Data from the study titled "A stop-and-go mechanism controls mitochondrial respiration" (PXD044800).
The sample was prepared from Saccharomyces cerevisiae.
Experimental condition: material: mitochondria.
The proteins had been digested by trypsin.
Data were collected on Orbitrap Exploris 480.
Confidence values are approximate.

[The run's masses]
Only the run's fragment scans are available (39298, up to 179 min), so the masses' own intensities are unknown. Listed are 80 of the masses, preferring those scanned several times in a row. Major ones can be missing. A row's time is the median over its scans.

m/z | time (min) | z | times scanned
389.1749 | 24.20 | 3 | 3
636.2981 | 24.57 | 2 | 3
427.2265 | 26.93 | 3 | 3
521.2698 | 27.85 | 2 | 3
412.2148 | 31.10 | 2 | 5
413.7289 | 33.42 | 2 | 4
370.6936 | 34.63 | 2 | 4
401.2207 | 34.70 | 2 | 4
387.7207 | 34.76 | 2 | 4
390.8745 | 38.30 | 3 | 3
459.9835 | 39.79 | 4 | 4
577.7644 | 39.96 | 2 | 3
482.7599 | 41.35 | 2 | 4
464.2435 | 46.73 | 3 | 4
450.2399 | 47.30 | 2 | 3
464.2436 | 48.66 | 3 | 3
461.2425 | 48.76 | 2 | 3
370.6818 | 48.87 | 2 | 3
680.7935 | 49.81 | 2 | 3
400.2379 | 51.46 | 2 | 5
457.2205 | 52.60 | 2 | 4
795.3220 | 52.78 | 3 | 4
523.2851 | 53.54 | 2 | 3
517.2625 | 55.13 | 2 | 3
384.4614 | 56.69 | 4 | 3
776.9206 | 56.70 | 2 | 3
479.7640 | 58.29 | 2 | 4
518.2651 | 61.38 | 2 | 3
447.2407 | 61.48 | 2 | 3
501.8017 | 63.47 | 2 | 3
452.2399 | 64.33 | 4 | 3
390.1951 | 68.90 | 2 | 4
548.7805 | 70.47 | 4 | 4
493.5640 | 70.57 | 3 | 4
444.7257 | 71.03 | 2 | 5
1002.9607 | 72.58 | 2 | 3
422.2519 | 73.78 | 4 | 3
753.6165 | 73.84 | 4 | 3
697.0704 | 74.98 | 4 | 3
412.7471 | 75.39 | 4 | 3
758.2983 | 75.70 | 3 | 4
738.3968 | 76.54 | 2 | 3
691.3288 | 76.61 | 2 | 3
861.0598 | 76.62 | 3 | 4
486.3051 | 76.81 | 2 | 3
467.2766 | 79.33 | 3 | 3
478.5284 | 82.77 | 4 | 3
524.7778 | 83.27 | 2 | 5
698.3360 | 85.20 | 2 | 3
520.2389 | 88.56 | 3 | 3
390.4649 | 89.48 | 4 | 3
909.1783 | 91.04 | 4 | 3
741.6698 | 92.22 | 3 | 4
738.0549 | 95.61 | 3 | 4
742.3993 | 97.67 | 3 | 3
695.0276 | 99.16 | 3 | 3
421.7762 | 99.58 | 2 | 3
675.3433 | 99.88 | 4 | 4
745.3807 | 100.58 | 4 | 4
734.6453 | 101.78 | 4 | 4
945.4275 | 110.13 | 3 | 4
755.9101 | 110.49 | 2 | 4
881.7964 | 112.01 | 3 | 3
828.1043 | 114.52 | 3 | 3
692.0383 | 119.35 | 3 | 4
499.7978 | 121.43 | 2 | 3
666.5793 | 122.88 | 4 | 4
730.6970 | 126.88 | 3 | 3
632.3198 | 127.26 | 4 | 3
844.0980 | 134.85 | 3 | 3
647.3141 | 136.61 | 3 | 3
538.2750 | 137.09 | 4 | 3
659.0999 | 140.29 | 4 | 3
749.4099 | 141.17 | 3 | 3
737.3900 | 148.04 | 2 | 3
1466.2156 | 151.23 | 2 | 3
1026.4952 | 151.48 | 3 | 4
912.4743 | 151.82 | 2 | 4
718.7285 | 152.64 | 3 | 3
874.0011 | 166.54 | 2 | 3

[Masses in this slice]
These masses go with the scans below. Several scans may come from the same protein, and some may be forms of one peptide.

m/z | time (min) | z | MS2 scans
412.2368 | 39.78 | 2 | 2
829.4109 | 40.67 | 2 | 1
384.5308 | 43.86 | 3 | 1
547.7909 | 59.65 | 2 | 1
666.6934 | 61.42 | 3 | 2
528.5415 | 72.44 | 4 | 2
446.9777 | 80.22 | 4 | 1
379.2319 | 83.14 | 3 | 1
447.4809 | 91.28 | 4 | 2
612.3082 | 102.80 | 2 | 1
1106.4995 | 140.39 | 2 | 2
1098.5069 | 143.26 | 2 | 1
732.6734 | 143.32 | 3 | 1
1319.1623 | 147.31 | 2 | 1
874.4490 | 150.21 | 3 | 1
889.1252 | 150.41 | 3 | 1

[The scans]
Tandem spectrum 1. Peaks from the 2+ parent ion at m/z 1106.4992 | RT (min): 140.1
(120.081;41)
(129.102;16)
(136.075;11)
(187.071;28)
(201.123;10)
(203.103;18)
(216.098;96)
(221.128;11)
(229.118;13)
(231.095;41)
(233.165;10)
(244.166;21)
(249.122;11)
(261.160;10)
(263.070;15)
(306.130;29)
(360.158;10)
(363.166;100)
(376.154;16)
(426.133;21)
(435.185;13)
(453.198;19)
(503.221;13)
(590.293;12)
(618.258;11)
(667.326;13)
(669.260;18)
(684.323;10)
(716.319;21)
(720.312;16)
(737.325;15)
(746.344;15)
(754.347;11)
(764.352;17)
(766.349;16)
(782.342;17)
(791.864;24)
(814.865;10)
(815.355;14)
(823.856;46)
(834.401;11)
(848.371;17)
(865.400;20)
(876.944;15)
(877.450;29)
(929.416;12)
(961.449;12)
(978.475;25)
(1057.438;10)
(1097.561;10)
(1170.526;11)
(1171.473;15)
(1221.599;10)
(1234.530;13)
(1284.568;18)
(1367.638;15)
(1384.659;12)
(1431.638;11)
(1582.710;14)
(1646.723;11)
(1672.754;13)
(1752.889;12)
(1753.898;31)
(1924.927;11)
Best match: TNFLNM[+15.9949]QIDKYM[+15.9949]DLFTEG
Certainty: 0.99
Protein: Probable 2-methylcitrate dehydratase (PDH1, Q12428)
Matched peaks: 306.130 -> y3, 453.198 -> y4, 1234.530 -> y10, 216.098 -> b2, 363.166 -> b3, 590.293 -> b5, 737.325 -> b6, 978.475 -> b8, 1221.599 -> b10, 1384.659 -> b11, 766.349 -> b12++, 1646.723 -> b13, 823.856 -> b13++, 187.071 -> y2-H2O, 435.185 -> y4-H2O, 1170.526 -> y10-CH4SO, 1672.754 -> y14-CH4SO, 961.449 -> b8-NH3, 1367.638 -> b11-NH3, 684.323 -> b11-NH3++, 1582.710 -> b13-CH4SO, 814.865 -> b13-H2O++, 815.355 -> b13-NH3++, 201.123 -> int ID-CO, 221.128 -> int FT-CO, 229.118 -> int ID, 233.165 -> int FL-CO, 249.122 -> int FT, 261.160 -> int FL, 263.070 -> int M[+15.9949]D, 376.154 -> int M[+15.9949]DL, 426.133 -> int YM[+15.9949]D, 120.081 -> imm(F), 136.075 -> imm(Y)

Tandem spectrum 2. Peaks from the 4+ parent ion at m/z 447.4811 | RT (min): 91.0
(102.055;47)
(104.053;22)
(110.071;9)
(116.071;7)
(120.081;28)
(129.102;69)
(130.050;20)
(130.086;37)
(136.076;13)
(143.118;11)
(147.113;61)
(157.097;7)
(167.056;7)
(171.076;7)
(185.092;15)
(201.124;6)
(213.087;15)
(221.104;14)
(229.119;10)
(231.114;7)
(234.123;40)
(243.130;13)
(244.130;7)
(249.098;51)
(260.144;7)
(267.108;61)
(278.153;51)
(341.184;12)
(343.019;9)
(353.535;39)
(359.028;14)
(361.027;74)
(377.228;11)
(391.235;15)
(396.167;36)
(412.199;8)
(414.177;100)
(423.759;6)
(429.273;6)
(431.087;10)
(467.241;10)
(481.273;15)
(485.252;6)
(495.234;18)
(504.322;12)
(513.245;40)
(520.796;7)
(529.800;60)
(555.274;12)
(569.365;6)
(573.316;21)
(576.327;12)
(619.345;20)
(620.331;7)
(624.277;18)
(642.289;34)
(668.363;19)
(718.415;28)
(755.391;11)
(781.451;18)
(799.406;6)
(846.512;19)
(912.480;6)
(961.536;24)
Best match: EHFVESPDKVDLIMK
Certainty: 0.99
Protein: Probable 2-methylcitrate dehydratase (PDH1, Q12428)
Matched peaks: 147.113 -> y1, 278.153 -> y2, 391.235 -> y3, 504.322 -> y4, 619.345 -> y5, 718.415 -> y6, 846.512 -> y7, 423.759 -> y7++, 961.536 -> y8, 481.273 -> y8++, 529.800 -> y9++, 353.535 -> y9+++, 573.316 -> y10++, 267.108 -> b2, 414.177 -> b3, 513.245 -> b4, 642.289 -> b5, 129.102 -> y1-H2O, 130.086 -> y1-NH3, 260.144 -> y2-H2O, 520.796 -> y9-H2O++, 249.098 -> b2-H2O, 396.167 -> b3-H2O, 495.234 -> b4-H2O, 624.277 -> b5-H2O, 102.055 -> a1, 485.252 -> a4, 157.097 -> int SP-CO, 185.092 -> int SP, 201.124 -> int VE-CO, 213.087 -> int PD, 229.119 -> int VE, 244.130 -> int DK, 341.184 -> int PDK, 555.274 -> int PDKVD, 668.363 -> int PDKVDL, 104.053 -> imm(M), 110.071 -> imm(H), 120.081 -> imm(F)

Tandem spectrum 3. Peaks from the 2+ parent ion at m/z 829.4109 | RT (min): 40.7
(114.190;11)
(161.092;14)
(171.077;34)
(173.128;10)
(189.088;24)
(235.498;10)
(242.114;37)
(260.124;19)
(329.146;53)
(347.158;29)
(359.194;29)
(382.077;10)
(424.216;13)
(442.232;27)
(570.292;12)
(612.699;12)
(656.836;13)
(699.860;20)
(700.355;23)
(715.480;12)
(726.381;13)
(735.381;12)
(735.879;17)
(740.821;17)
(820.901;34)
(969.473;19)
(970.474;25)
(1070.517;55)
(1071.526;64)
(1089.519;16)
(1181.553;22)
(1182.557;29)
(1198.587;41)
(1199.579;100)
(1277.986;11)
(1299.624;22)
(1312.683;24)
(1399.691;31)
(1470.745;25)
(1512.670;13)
Best match: STASIQTNERPNPDK
Certainty: 0.99
Protein: Probable 2-methylcitrate dehydratase (PDH1, Q12428)
Matched peaks: 359.194 -> y3, 570.292 -> y5, 726.381 -> y6, 969.473 -> y8, 1070.517 -> y9, 1198.587 -> y10, 699.860 -> y12++, 735.381 -> y13++, 189.088 -> b2, 260.124 -> b3, 347.158 -> b4, 1299.624 -> b12, 1181.553 -> y10-NH3, 171.077 -> b2-H2O, 242.114 -> b3-H2O, 329.146 -> b4-H2O, 442.232 -> b5-H2O, 1071.526 -> b10-NH3, 161.092 -> a2, 820.901 -> precursor-NH3++, 735.879 -> y13++ isotope, 1182.557 -> y10-NH3 isotope

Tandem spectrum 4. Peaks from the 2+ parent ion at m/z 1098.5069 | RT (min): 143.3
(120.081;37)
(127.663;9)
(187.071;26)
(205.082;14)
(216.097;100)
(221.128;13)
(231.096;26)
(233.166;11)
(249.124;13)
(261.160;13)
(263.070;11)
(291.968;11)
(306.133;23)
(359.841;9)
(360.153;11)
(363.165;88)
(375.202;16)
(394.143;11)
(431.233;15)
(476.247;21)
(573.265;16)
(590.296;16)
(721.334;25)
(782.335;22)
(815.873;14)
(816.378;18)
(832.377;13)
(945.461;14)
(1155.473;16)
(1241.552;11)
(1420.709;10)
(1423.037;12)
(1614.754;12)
Relative to scan 1, the neutral mass is about 15.98 Da lighter. Recurring here: that scan's b2, b3, b5 and y3. Moved by the same mass, divided by the ion's charge: scan 1's b6 to 721.334, b13++ to 815.873.
Best match: TNFLNMQIDKYM[+15.9949]DLFTEG
Certainty: 0.85
Protein: Probable 2-methylcitrate dehydratase (PDH1, Q12428)
Matched peaks: 205.082 -> y2, 306.133 -> y3, 216.097 -> b2, 363.165 -> b3, 476.247 -> b4, 590.296 -> b5, 721.334 -> b6, 815.873 -> b13++, 187.071 -> y2-H2O, 573.265 -> b5-NH3, 832.377 -> b7-NH3, 945.461 -> b8-NH3, 221.128 -> int FT-CO, 231.096 -> int TE, 233.166 -> int FL-CO, 249.124 -> int FT, 261.160 -> int FL, 263.070 -> int M[+15.9949]D, 375.202 -> int NFL, 120.081 -> imm(F), 816.378 -> b13++ isotope

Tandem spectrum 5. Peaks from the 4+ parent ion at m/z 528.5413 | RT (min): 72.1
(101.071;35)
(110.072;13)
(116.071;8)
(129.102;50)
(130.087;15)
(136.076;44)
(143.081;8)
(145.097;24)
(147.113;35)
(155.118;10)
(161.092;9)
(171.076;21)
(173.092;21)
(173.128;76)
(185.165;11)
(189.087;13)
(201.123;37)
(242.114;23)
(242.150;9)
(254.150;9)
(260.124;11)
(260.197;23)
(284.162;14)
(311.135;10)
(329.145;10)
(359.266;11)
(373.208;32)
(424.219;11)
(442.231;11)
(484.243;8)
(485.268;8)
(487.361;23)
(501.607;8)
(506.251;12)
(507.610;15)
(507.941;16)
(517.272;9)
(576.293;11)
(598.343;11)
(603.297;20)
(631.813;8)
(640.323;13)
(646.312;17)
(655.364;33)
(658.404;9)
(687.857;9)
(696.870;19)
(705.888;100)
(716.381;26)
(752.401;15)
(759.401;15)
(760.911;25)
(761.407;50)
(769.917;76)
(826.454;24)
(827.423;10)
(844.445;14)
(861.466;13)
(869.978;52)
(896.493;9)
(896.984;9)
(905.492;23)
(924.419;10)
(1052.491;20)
Best match: LSTASIQTNERPNPDKVLK
Certainty: 0.99
Protein: Probable 2-methylcitrate dehydratase (PDH1, Q12428)
Matched peaks: 147.113 -> y1, 260.197 -> y2, 359.266 -> y3, 487.361 -> y4, 598.343 -> y10++, 655.364 -> y11++, 705.888 -> y12++, 769.917 -> y13++, 826.454 -> y14++, 869.978 -> y15++, 905.492 -> y16++, 201.123 -> b2, 373.208 -> b4, 129.102 -> y1-H2O, 130.087 -> y1-NH3, 760.911 -> y13-H2O++, 761.407 -> y13-NH3++, 861.466 -> y15-NH3++, 896.493 -> y16-H2O++, 896.984 -> y16-NH3++, 284.162 -> b3-H2O, 442.231 -> b5-H2O, 173.128 -> a2, 145.097 -> int TA-CO, 161.092 -> int ST-CO, 171.076 -> int ST-H2O, 173.092 -> int TA, 189.087 -> int ST, 242.114 -> int STA-H2O, 242.150 -> int IQ, 260.124 -> int STA, 101.071 -> imm(Q)

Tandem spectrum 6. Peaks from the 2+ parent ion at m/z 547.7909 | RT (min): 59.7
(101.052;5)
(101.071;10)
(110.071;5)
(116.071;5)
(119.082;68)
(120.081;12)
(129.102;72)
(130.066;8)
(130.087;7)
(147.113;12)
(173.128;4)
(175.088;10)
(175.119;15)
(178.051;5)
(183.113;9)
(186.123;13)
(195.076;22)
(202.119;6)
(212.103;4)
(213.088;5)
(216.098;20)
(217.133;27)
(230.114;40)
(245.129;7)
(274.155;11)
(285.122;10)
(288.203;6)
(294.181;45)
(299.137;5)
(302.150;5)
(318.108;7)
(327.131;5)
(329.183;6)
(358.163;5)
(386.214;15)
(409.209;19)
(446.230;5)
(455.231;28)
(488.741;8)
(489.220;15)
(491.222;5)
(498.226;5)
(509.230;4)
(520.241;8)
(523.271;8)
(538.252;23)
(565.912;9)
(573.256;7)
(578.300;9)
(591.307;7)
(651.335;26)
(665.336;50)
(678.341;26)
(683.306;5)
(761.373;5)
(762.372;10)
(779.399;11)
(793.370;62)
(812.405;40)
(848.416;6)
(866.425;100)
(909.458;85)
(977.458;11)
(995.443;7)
Best match: GKPFSFQQR
Certainty: 0.98
Protein: Probable 2-methylcitrate dehydratase (PDH1, Q12428)
Matched peaks: 175.119 -> y1, 578.300 -> y4, 665.336 -> y5, 812.405 -> y6, 909.458 -> y7, 455.231 -> y7++, 186.123 -> b2, 446.230 -> y7-H2O++, 491.222 -> int SFQQ, 101.071 -> imm(Q), 120.081 -> imm(F)
Probably mixed in: TQSQIEDFK, charge 2, m/z 548.27; its peaks: 147.113 -> y1, 230.114 -> b2, 294.181 -> y2, 409.209 -> y3, 538.252 -> y4, 651.335 -> y5, 866.425 -> y7

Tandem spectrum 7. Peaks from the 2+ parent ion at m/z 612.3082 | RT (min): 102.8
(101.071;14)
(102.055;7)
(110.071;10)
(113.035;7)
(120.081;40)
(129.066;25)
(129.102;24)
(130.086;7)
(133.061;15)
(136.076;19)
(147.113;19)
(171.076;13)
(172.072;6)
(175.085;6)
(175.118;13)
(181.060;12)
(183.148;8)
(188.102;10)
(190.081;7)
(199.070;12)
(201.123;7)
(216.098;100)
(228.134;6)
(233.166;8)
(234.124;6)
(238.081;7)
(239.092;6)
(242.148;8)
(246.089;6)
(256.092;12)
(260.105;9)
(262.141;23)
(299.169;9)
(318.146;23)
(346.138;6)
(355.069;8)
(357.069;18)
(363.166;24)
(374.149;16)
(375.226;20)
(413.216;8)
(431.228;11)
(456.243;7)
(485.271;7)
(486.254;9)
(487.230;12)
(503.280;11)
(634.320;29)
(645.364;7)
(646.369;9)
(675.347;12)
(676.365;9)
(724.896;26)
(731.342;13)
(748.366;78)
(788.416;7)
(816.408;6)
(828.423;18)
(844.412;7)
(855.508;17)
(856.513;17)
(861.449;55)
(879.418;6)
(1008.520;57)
Best match: TNFLNMQIDK
Certainty: 0.99
Protein: Probable 2-methylcitrate dehydratase (PDH1, Q12428)
Matched peaks: 147.113 -> y1, 262.141 -> y2, 375.226 -> y3, 503.280 -> y4, 634.320 -> y5, 748.366 -> y6, 861.449 -> y7, 431.228 -> y7++, 1008.520 -> y8, 216.098 -> b2, 363.166 -> b3, 129.102 -> y1-H2O, 130.086 -> y1-NH3, 485.271 -> y4-H2O, 486.254 -> y4-NH3, 731.342 -> y6-NH3, 199.070 -> b2-NH3, 346.138 -> b3-NH3, 188.102 -> a2, 228.134 -> int LN, 242.148 -> int QI, 246.089 -> int NM, 260.105 -> int MQ, 374.149 -> int NMQ, 487.230 -> int LNMQ, 101.071 -> imm(Q), 120.081 -> imm(F)

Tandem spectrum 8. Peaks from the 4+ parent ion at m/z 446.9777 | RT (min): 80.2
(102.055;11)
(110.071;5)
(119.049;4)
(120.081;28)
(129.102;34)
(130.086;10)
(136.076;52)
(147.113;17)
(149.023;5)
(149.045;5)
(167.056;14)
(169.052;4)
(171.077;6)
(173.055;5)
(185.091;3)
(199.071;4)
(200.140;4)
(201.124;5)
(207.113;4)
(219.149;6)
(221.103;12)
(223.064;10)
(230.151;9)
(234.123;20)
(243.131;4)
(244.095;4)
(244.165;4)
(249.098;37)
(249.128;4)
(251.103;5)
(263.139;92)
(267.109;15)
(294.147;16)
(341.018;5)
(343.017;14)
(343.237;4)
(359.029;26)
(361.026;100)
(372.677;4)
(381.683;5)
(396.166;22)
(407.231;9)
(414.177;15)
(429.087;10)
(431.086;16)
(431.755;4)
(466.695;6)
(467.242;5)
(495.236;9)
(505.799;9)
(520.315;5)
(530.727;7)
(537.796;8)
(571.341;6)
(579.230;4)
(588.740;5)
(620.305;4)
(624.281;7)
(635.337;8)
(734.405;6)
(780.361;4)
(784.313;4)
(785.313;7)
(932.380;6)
Best match: no confident match

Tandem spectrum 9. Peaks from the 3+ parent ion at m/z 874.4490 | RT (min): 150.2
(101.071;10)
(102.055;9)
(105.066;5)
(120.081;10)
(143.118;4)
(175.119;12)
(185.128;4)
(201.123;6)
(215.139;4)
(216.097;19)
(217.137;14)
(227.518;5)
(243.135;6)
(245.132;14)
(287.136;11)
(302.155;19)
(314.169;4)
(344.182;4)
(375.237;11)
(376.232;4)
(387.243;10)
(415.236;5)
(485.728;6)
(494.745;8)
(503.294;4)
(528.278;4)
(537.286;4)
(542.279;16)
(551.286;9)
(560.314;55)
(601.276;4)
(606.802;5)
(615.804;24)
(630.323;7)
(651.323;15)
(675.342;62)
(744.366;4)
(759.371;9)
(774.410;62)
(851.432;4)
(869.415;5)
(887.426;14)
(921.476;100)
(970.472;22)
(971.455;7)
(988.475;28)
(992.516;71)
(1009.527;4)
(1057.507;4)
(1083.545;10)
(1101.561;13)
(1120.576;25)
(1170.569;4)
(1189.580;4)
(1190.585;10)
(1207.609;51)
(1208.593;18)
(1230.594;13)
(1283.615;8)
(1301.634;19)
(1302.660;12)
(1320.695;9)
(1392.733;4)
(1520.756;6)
Best match: MLGLSQEQTIEALSQAFVDGQSLR
Certainty: 0.99
Protein: Probable 2-methylcitrate dehydratase (PDH1, Q12428)
Matched peaks: 175.119 -> y1, 375.237 -> y3, 503.294 -> y4, 560.314 -> y5, 675.342 -> y6, 774.410 -> y7, 921.476 -> y8, 992.516 -> y9, 1120.576 -> y10, 1207.609 -> y11, 1320.695 -> y12, 1520.756 -> y14, 245.132 -> b2, 302.155 -> b3, 415.236 -> b4, 630.323 -> b6, 759.371 -> b7, 887.426 -> b8, 988.475 -> b9, 1101.561 -> b10, 1230.594 -> b11, 1301.634 -> b12, 1189.580 -> y11-H2O, 1190.585 -> y11-NH3, 869.415 -> b8-H2O, 970.472 -> b9-H2O, 971.455 -> b9-NH3, 1083.545 -> b10-H2O, 1283.615 -> b12-H2O, 217.137 -> a2, 387.243 -> a4, 185.128 -> int AL, 201.123 -> int LS, 215.139 -> int TI, 216.097 -> int SQ, 243.135 -> int IE, 287.136 -> int SQA, 314.169 -> int IEA, 344.182 -> int TIE, 101.071 -> imm(Q), 102.055 -> imm(E), 120.081 -> imm(F)

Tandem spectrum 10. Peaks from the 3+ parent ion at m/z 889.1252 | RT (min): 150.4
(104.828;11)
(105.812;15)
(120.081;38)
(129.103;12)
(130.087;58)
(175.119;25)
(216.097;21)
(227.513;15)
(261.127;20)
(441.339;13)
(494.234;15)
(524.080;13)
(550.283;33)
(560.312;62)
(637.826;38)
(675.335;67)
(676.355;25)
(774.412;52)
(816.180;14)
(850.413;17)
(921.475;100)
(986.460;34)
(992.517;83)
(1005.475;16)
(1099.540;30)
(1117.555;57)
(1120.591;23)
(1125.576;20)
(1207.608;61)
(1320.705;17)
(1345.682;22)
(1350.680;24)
Best match: no peptide assigned

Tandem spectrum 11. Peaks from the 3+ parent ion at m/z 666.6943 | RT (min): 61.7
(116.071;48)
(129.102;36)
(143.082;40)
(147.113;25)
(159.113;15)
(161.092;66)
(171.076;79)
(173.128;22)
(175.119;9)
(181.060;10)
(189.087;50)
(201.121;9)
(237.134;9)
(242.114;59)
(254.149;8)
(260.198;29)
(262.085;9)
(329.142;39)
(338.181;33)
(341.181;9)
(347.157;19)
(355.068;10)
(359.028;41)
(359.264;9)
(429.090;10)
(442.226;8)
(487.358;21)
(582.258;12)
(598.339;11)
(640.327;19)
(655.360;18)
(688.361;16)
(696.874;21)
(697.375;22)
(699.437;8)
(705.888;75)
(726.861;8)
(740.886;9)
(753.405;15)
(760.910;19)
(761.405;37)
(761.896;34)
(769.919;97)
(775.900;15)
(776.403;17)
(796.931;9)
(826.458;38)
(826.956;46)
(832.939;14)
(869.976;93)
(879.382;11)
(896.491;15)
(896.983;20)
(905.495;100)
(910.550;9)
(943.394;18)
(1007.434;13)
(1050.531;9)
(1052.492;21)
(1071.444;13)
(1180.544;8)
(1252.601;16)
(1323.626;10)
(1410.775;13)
Against scan 5, the neutral mass is about 113.08 Da lighter. The peaks in common include scan 5's y4, y10++, y11++, y12++, y13++, y14++, y15++ and y16++.
Best match: STASIQTNERPNPDKVLK
Certainty: 0.99
Protein: Probable 2-methylcitrate dehydratase (PDH1, Q12428)
Matched peaks: 147.113 -> y1, 260.198 -> y2, 359.264 -> y3, 487.358 -> y4, 699.437 -> y6, 910.550 -> y8, 598.339 -> y10++, 655.360 -> y11++, 1410.775 -> y12, 705.888 -> y12++, 769.919 -> y13++, 826.458 -> y14++, 869.976 -> y15++, 905.495 -> y16++, 189.087 -> b2, 347.157 -> b4, 129.102 -> y1-H2O, 696.874 -> y12-H2O++, 697.375 -> y12-NH3++, 760.910 -> y13-H2O++, 761.405 -> y13-NH3++, 896.491 -> y16-H2O++, 896.983 -> y16-NH3++, 171.076 -> b2-H2O, 242.114 -> b3-H2O, 329.142 -> b4-H2O, 442.226 -> b5-H2O, 161.092 -> a2, 173.128 -> int SI-CO, 201.121 -> int SI, 341.181 -> int PDK, 826.956 -> y14++ isotope

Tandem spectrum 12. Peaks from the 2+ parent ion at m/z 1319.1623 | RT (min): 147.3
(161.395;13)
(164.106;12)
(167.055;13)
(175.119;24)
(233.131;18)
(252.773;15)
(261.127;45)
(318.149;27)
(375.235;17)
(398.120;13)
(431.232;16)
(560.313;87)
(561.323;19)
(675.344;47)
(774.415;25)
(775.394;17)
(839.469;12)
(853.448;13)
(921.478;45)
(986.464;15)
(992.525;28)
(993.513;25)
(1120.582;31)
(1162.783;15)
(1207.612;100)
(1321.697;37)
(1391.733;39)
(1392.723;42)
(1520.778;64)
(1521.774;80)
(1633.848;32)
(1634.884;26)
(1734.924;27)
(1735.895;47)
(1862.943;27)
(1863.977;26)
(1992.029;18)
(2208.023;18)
Compared with scan 9, the neutral mass is about 15.98 Da heavier. Shared peaks include scan 9's y5, y6, y7, y8, y9, y10, y11 and y14. Moved by the same mass: that scan's b4 to 431.232.
Best match: M[+15.9949]LGLSQEQTIEALSQAFVDGQSLR
Certainty: 0.99
Protein: Probable 2-methylcitrate dehydratase (PDH1, Q12428)
Matched peaks: 175.119 -> y1, 375.235 -> y3, 560.313 -> y5, 675.344 -> y6, 774.415 -> y7, 921.478 -> y8, 992.525 -> y9, 1120.582 -> y10, 1207.612 -> y11, 1391.733 -> y13, 1520.778 -> y14, 1633.848 -> y15, 1734.924 -> y16, 1862.943 -> y17, 1992.029 -> y18, 261.127 -> b2, 318.149 -> b3, 431.232 -> b4, 986.464 -> b9-H2O, 233.131 -> a2, 1521.774 -> y14 isotope

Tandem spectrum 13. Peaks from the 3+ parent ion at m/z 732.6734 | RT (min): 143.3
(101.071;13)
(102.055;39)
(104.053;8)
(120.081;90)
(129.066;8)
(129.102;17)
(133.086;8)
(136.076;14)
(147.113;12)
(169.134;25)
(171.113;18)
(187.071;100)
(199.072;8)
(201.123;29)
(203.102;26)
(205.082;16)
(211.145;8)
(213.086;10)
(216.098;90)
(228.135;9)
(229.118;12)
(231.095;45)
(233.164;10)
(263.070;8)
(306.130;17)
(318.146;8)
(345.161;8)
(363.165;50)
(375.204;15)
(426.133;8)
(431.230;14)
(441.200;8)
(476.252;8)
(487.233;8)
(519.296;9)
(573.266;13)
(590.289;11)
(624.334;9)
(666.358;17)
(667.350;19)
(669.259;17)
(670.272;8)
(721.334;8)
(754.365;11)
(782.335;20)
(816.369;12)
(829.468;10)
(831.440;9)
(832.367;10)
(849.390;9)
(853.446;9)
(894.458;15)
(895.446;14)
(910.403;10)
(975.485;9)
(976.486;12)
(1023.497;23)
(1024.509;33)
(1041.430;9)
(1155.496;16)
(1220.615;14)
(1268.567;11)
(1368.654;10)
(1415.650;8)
The same neutral mass as scan 4, in a different charge state and at about the same time. Recurring here: that scan's b2, b3, b4, b5, b6, y2 and y3.
Best match: TNFLNMQIDKYM[+15.9949]DLFTEG
Certainty: 0.99
Protein: Probable 2-methylcitrate dehydratase (PDH1, Q12428)
Matched peaks: 205.082 -> y2, 306.130 -> y3, 216.098 -> b2, 363.165 -> b3, 476.252 -> b4, 590.289 -> b5, 721.334 -> b6, 849.390 -> b7, 1368.654 -> b11, 187.071 -> y2-H2O, 199.072 -> b2-NH3, 573.266 -> b5-NH3, 832.367 -> b7-NH3, 201.123 -> int ID-CO, 228.135 -> int LN, 229.118 -> int ID, 263.070 -> int M[+15.9949]D, 375.204 -> int NFL, 426.133 -> int YM[+15.9949]D, 487.233 -> int LNMQ, 101.071 -> imm(Q), 102.055 -> imm(E), 104.053 -> imm(M), 120.081 -> imm(F), 136.076 -> imm(Y)

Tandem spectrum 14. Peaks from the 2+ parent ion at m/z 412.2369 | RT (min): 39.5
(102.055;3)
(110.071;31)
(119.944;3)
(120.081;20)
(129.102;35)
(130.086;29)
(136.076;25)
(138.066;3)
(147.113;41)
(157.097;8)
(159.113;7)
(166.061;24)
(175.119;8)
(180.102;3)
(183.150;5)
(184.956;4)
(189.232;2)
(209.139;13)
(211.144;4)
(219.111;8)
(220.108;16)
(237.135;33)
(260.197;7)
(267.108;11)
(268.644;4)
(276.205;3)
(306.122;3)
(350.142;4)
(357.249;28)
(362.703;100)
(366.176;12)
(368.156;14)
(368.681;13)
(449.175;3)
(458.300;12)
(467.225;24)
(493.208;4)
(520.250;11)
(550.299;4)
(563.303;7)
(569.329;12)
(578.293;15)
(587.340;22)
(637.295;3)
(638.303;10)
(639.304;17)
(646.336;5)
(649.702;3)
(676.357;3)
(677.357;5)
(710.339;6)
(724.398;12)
Best match: VHETPLK
Certainty: 0.99
Protein: Probable 2-methylcitrate dehydratase (PDH1, Q12428)
Matched peaks: 147.113 -> y1, 260.197 -> y2, 357.249 -> y3, 458.300 -> y4, 587.340 -> y5, 724.398 -> y6, 362.703 -> y6++, 237.135 -> b2, 366.176 -> b3, 467.225 -> b4, 677.357 -> b6, 129.102 -> y1-H2O, 130.086 -> y1-NH3, 569.329 -> y5-H2O, 209.139 -> a2, 183.150 -> int PL-CO, 211.144 -> int PL, 267.108 -> int HE, 368.156 -> int HET, 102.055 -> imm(E), 110.071 -> imm(H)

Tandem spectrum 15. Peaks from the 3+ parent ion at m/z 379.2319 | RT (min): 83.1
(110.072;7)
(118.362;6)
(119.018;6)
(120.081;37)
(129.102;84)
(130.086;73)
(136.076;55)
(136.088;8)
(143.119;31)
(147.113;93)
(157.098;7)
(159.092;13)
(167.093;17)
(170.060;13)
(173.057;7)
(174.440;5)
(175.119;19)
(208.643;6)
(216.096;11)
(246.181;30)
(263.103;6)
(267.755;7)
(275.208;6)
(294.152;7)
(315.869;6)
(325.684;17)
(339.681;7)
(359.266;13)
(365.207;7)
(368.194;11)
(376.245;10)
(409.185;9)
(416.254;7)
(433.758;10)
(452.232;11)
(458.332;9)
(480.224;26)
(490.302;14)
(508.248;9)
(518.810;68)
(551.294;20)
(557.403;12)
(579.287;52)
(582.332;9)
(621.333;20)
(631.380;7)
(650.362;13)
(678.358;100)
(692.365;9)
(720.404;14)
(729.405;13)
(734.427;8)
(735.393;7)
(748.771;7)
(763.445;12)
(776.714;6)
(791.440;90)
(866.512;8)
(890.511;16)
Best match: VGLDH[+57.0215]VVLVK
Certainty: 0.75
Protein: Probable 2-methylcitrate dehydratase (PDH1, Q12428), if the peptide is right
Matched peaks: 147.113 -> y1, 246.181 -> y2, 359.266 -> y3, 458.332 -> y4, 557.403 -> y5, 376.245 -> y6++, 866.512 -> y7, 433.758 -> y7++, 490.302 -> y8++, 518.810 -> y9++, 157.098 -> b2, 579.287 -> b5, 678.358 -> b6, 339.681 -> b6++, 890.511 -> b8, 130.086 -> y1-NH3, 129.102 -> a2, 551.294 -> a5, 650.362 -> a6, 409.185 -> int DH[+57.0215]V, 480.224 -> int GLDH[+57.0215], 508.248 -> int DH[+57.0215]VV, 110.072 -> imm(H)

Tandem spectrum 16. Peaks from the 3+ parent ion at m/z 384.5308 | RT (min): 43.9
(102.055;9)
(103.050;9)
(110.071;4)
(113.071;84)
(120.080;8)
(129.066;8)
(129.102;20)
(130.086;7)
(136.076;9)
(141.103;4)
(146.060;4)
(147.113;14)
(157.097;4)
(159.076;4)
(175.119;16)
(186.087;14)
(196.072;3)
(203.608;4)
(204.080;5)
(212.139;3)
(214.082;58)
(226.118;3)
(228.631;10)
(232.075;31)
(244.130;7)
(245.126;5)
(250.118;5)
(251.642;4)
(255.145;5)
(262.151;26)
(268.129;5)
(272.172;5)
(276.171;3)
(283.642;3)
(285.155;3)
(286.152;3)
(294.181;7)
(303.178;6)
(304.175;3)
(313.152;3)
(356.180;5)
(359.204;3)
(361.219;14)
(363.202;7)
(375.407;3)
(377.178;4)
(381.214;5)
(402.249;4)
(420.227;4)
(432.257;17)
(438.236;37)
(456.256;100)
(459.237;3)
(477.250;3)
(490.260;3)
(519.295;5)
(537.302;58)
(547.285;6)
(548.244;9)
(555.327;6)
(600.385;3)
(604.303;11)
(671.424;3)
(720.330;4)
Best match: KSW[+3.9949]AAGDAVSR
Certainty: 0.40
Protein: Probable 2-methylcitrate dehydratase (PDH1, Q12428), if the peptide is right
Matched peaks: 175.119 -> y1, 262.151 -> y2, 361.219 -> y3, 432.257 -> y4, 547.285 -> y5, 604.303 -> y6, 203.608 -> b3++, 477.250 -> b4, 720.330 -> b7, 245.126 -> y2-NH3, 459.237 -> b4-H2O

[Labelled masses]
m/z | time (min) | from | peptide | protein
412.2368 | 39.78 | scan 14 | VHETPLK | PDH1
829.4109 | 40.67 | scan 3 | STASIQTNERPNPDK | PDH1
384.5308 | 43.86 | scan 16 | KSW[+3.9949]AAGDAVSR (only a guess) | PDH1, if the peptide is right
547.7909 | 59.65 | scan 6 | GKPFSFQQR | PDH1
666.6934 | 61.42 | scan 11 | STASIQTNERPNPDKVLK | PDH1
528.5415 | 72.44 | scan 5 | LSTASIQTNERPNPDKVLK | PDH1
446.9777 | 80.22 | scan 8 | unlabelled | -
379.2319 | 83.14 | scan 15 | VGLDH[+57.0215]VVLVK (uncertain) | PDH1, if the peptide is right
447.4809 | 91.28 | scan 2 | EHFVESPDKVDLIMK | PDH1
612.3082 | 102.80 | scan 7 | TNFLNMQIDK | PDH1
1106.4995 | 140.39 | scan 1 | TNFLNM[+15.9949]QIDKYM[+15.9949]DLFTEG | PDH1
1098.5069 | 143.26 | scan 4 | TNFLNMQIDKYM[+15.9949]DLFTEG | PDH1
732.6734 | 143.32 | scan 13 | TNFLNMQIDKYM[+15.9949]DLFTEG | PDH1
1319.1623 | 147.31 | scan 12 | M[+15.9949]LGLSQEQTIEALSQAFVDGQSLR | PDH1
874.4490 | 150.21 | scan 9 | MLGLSQEQTIEALSQAFVDGQSLR | PDH1
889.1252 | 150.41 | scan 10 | unlabelled | -

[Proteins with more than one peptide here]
- Scans 1, 2, 3, 4, 5, 6, 7, 9, 11, 12, 13 and 14: 9 peptides of Probable 2-methylcitrate dehydratase (PDH1, Q12428). These scans cover residues 24-42, 48-54, 214-237, 293-301, 480-494 and 499-516 of its 516 residues. Scans 15 and 16 may belong here too.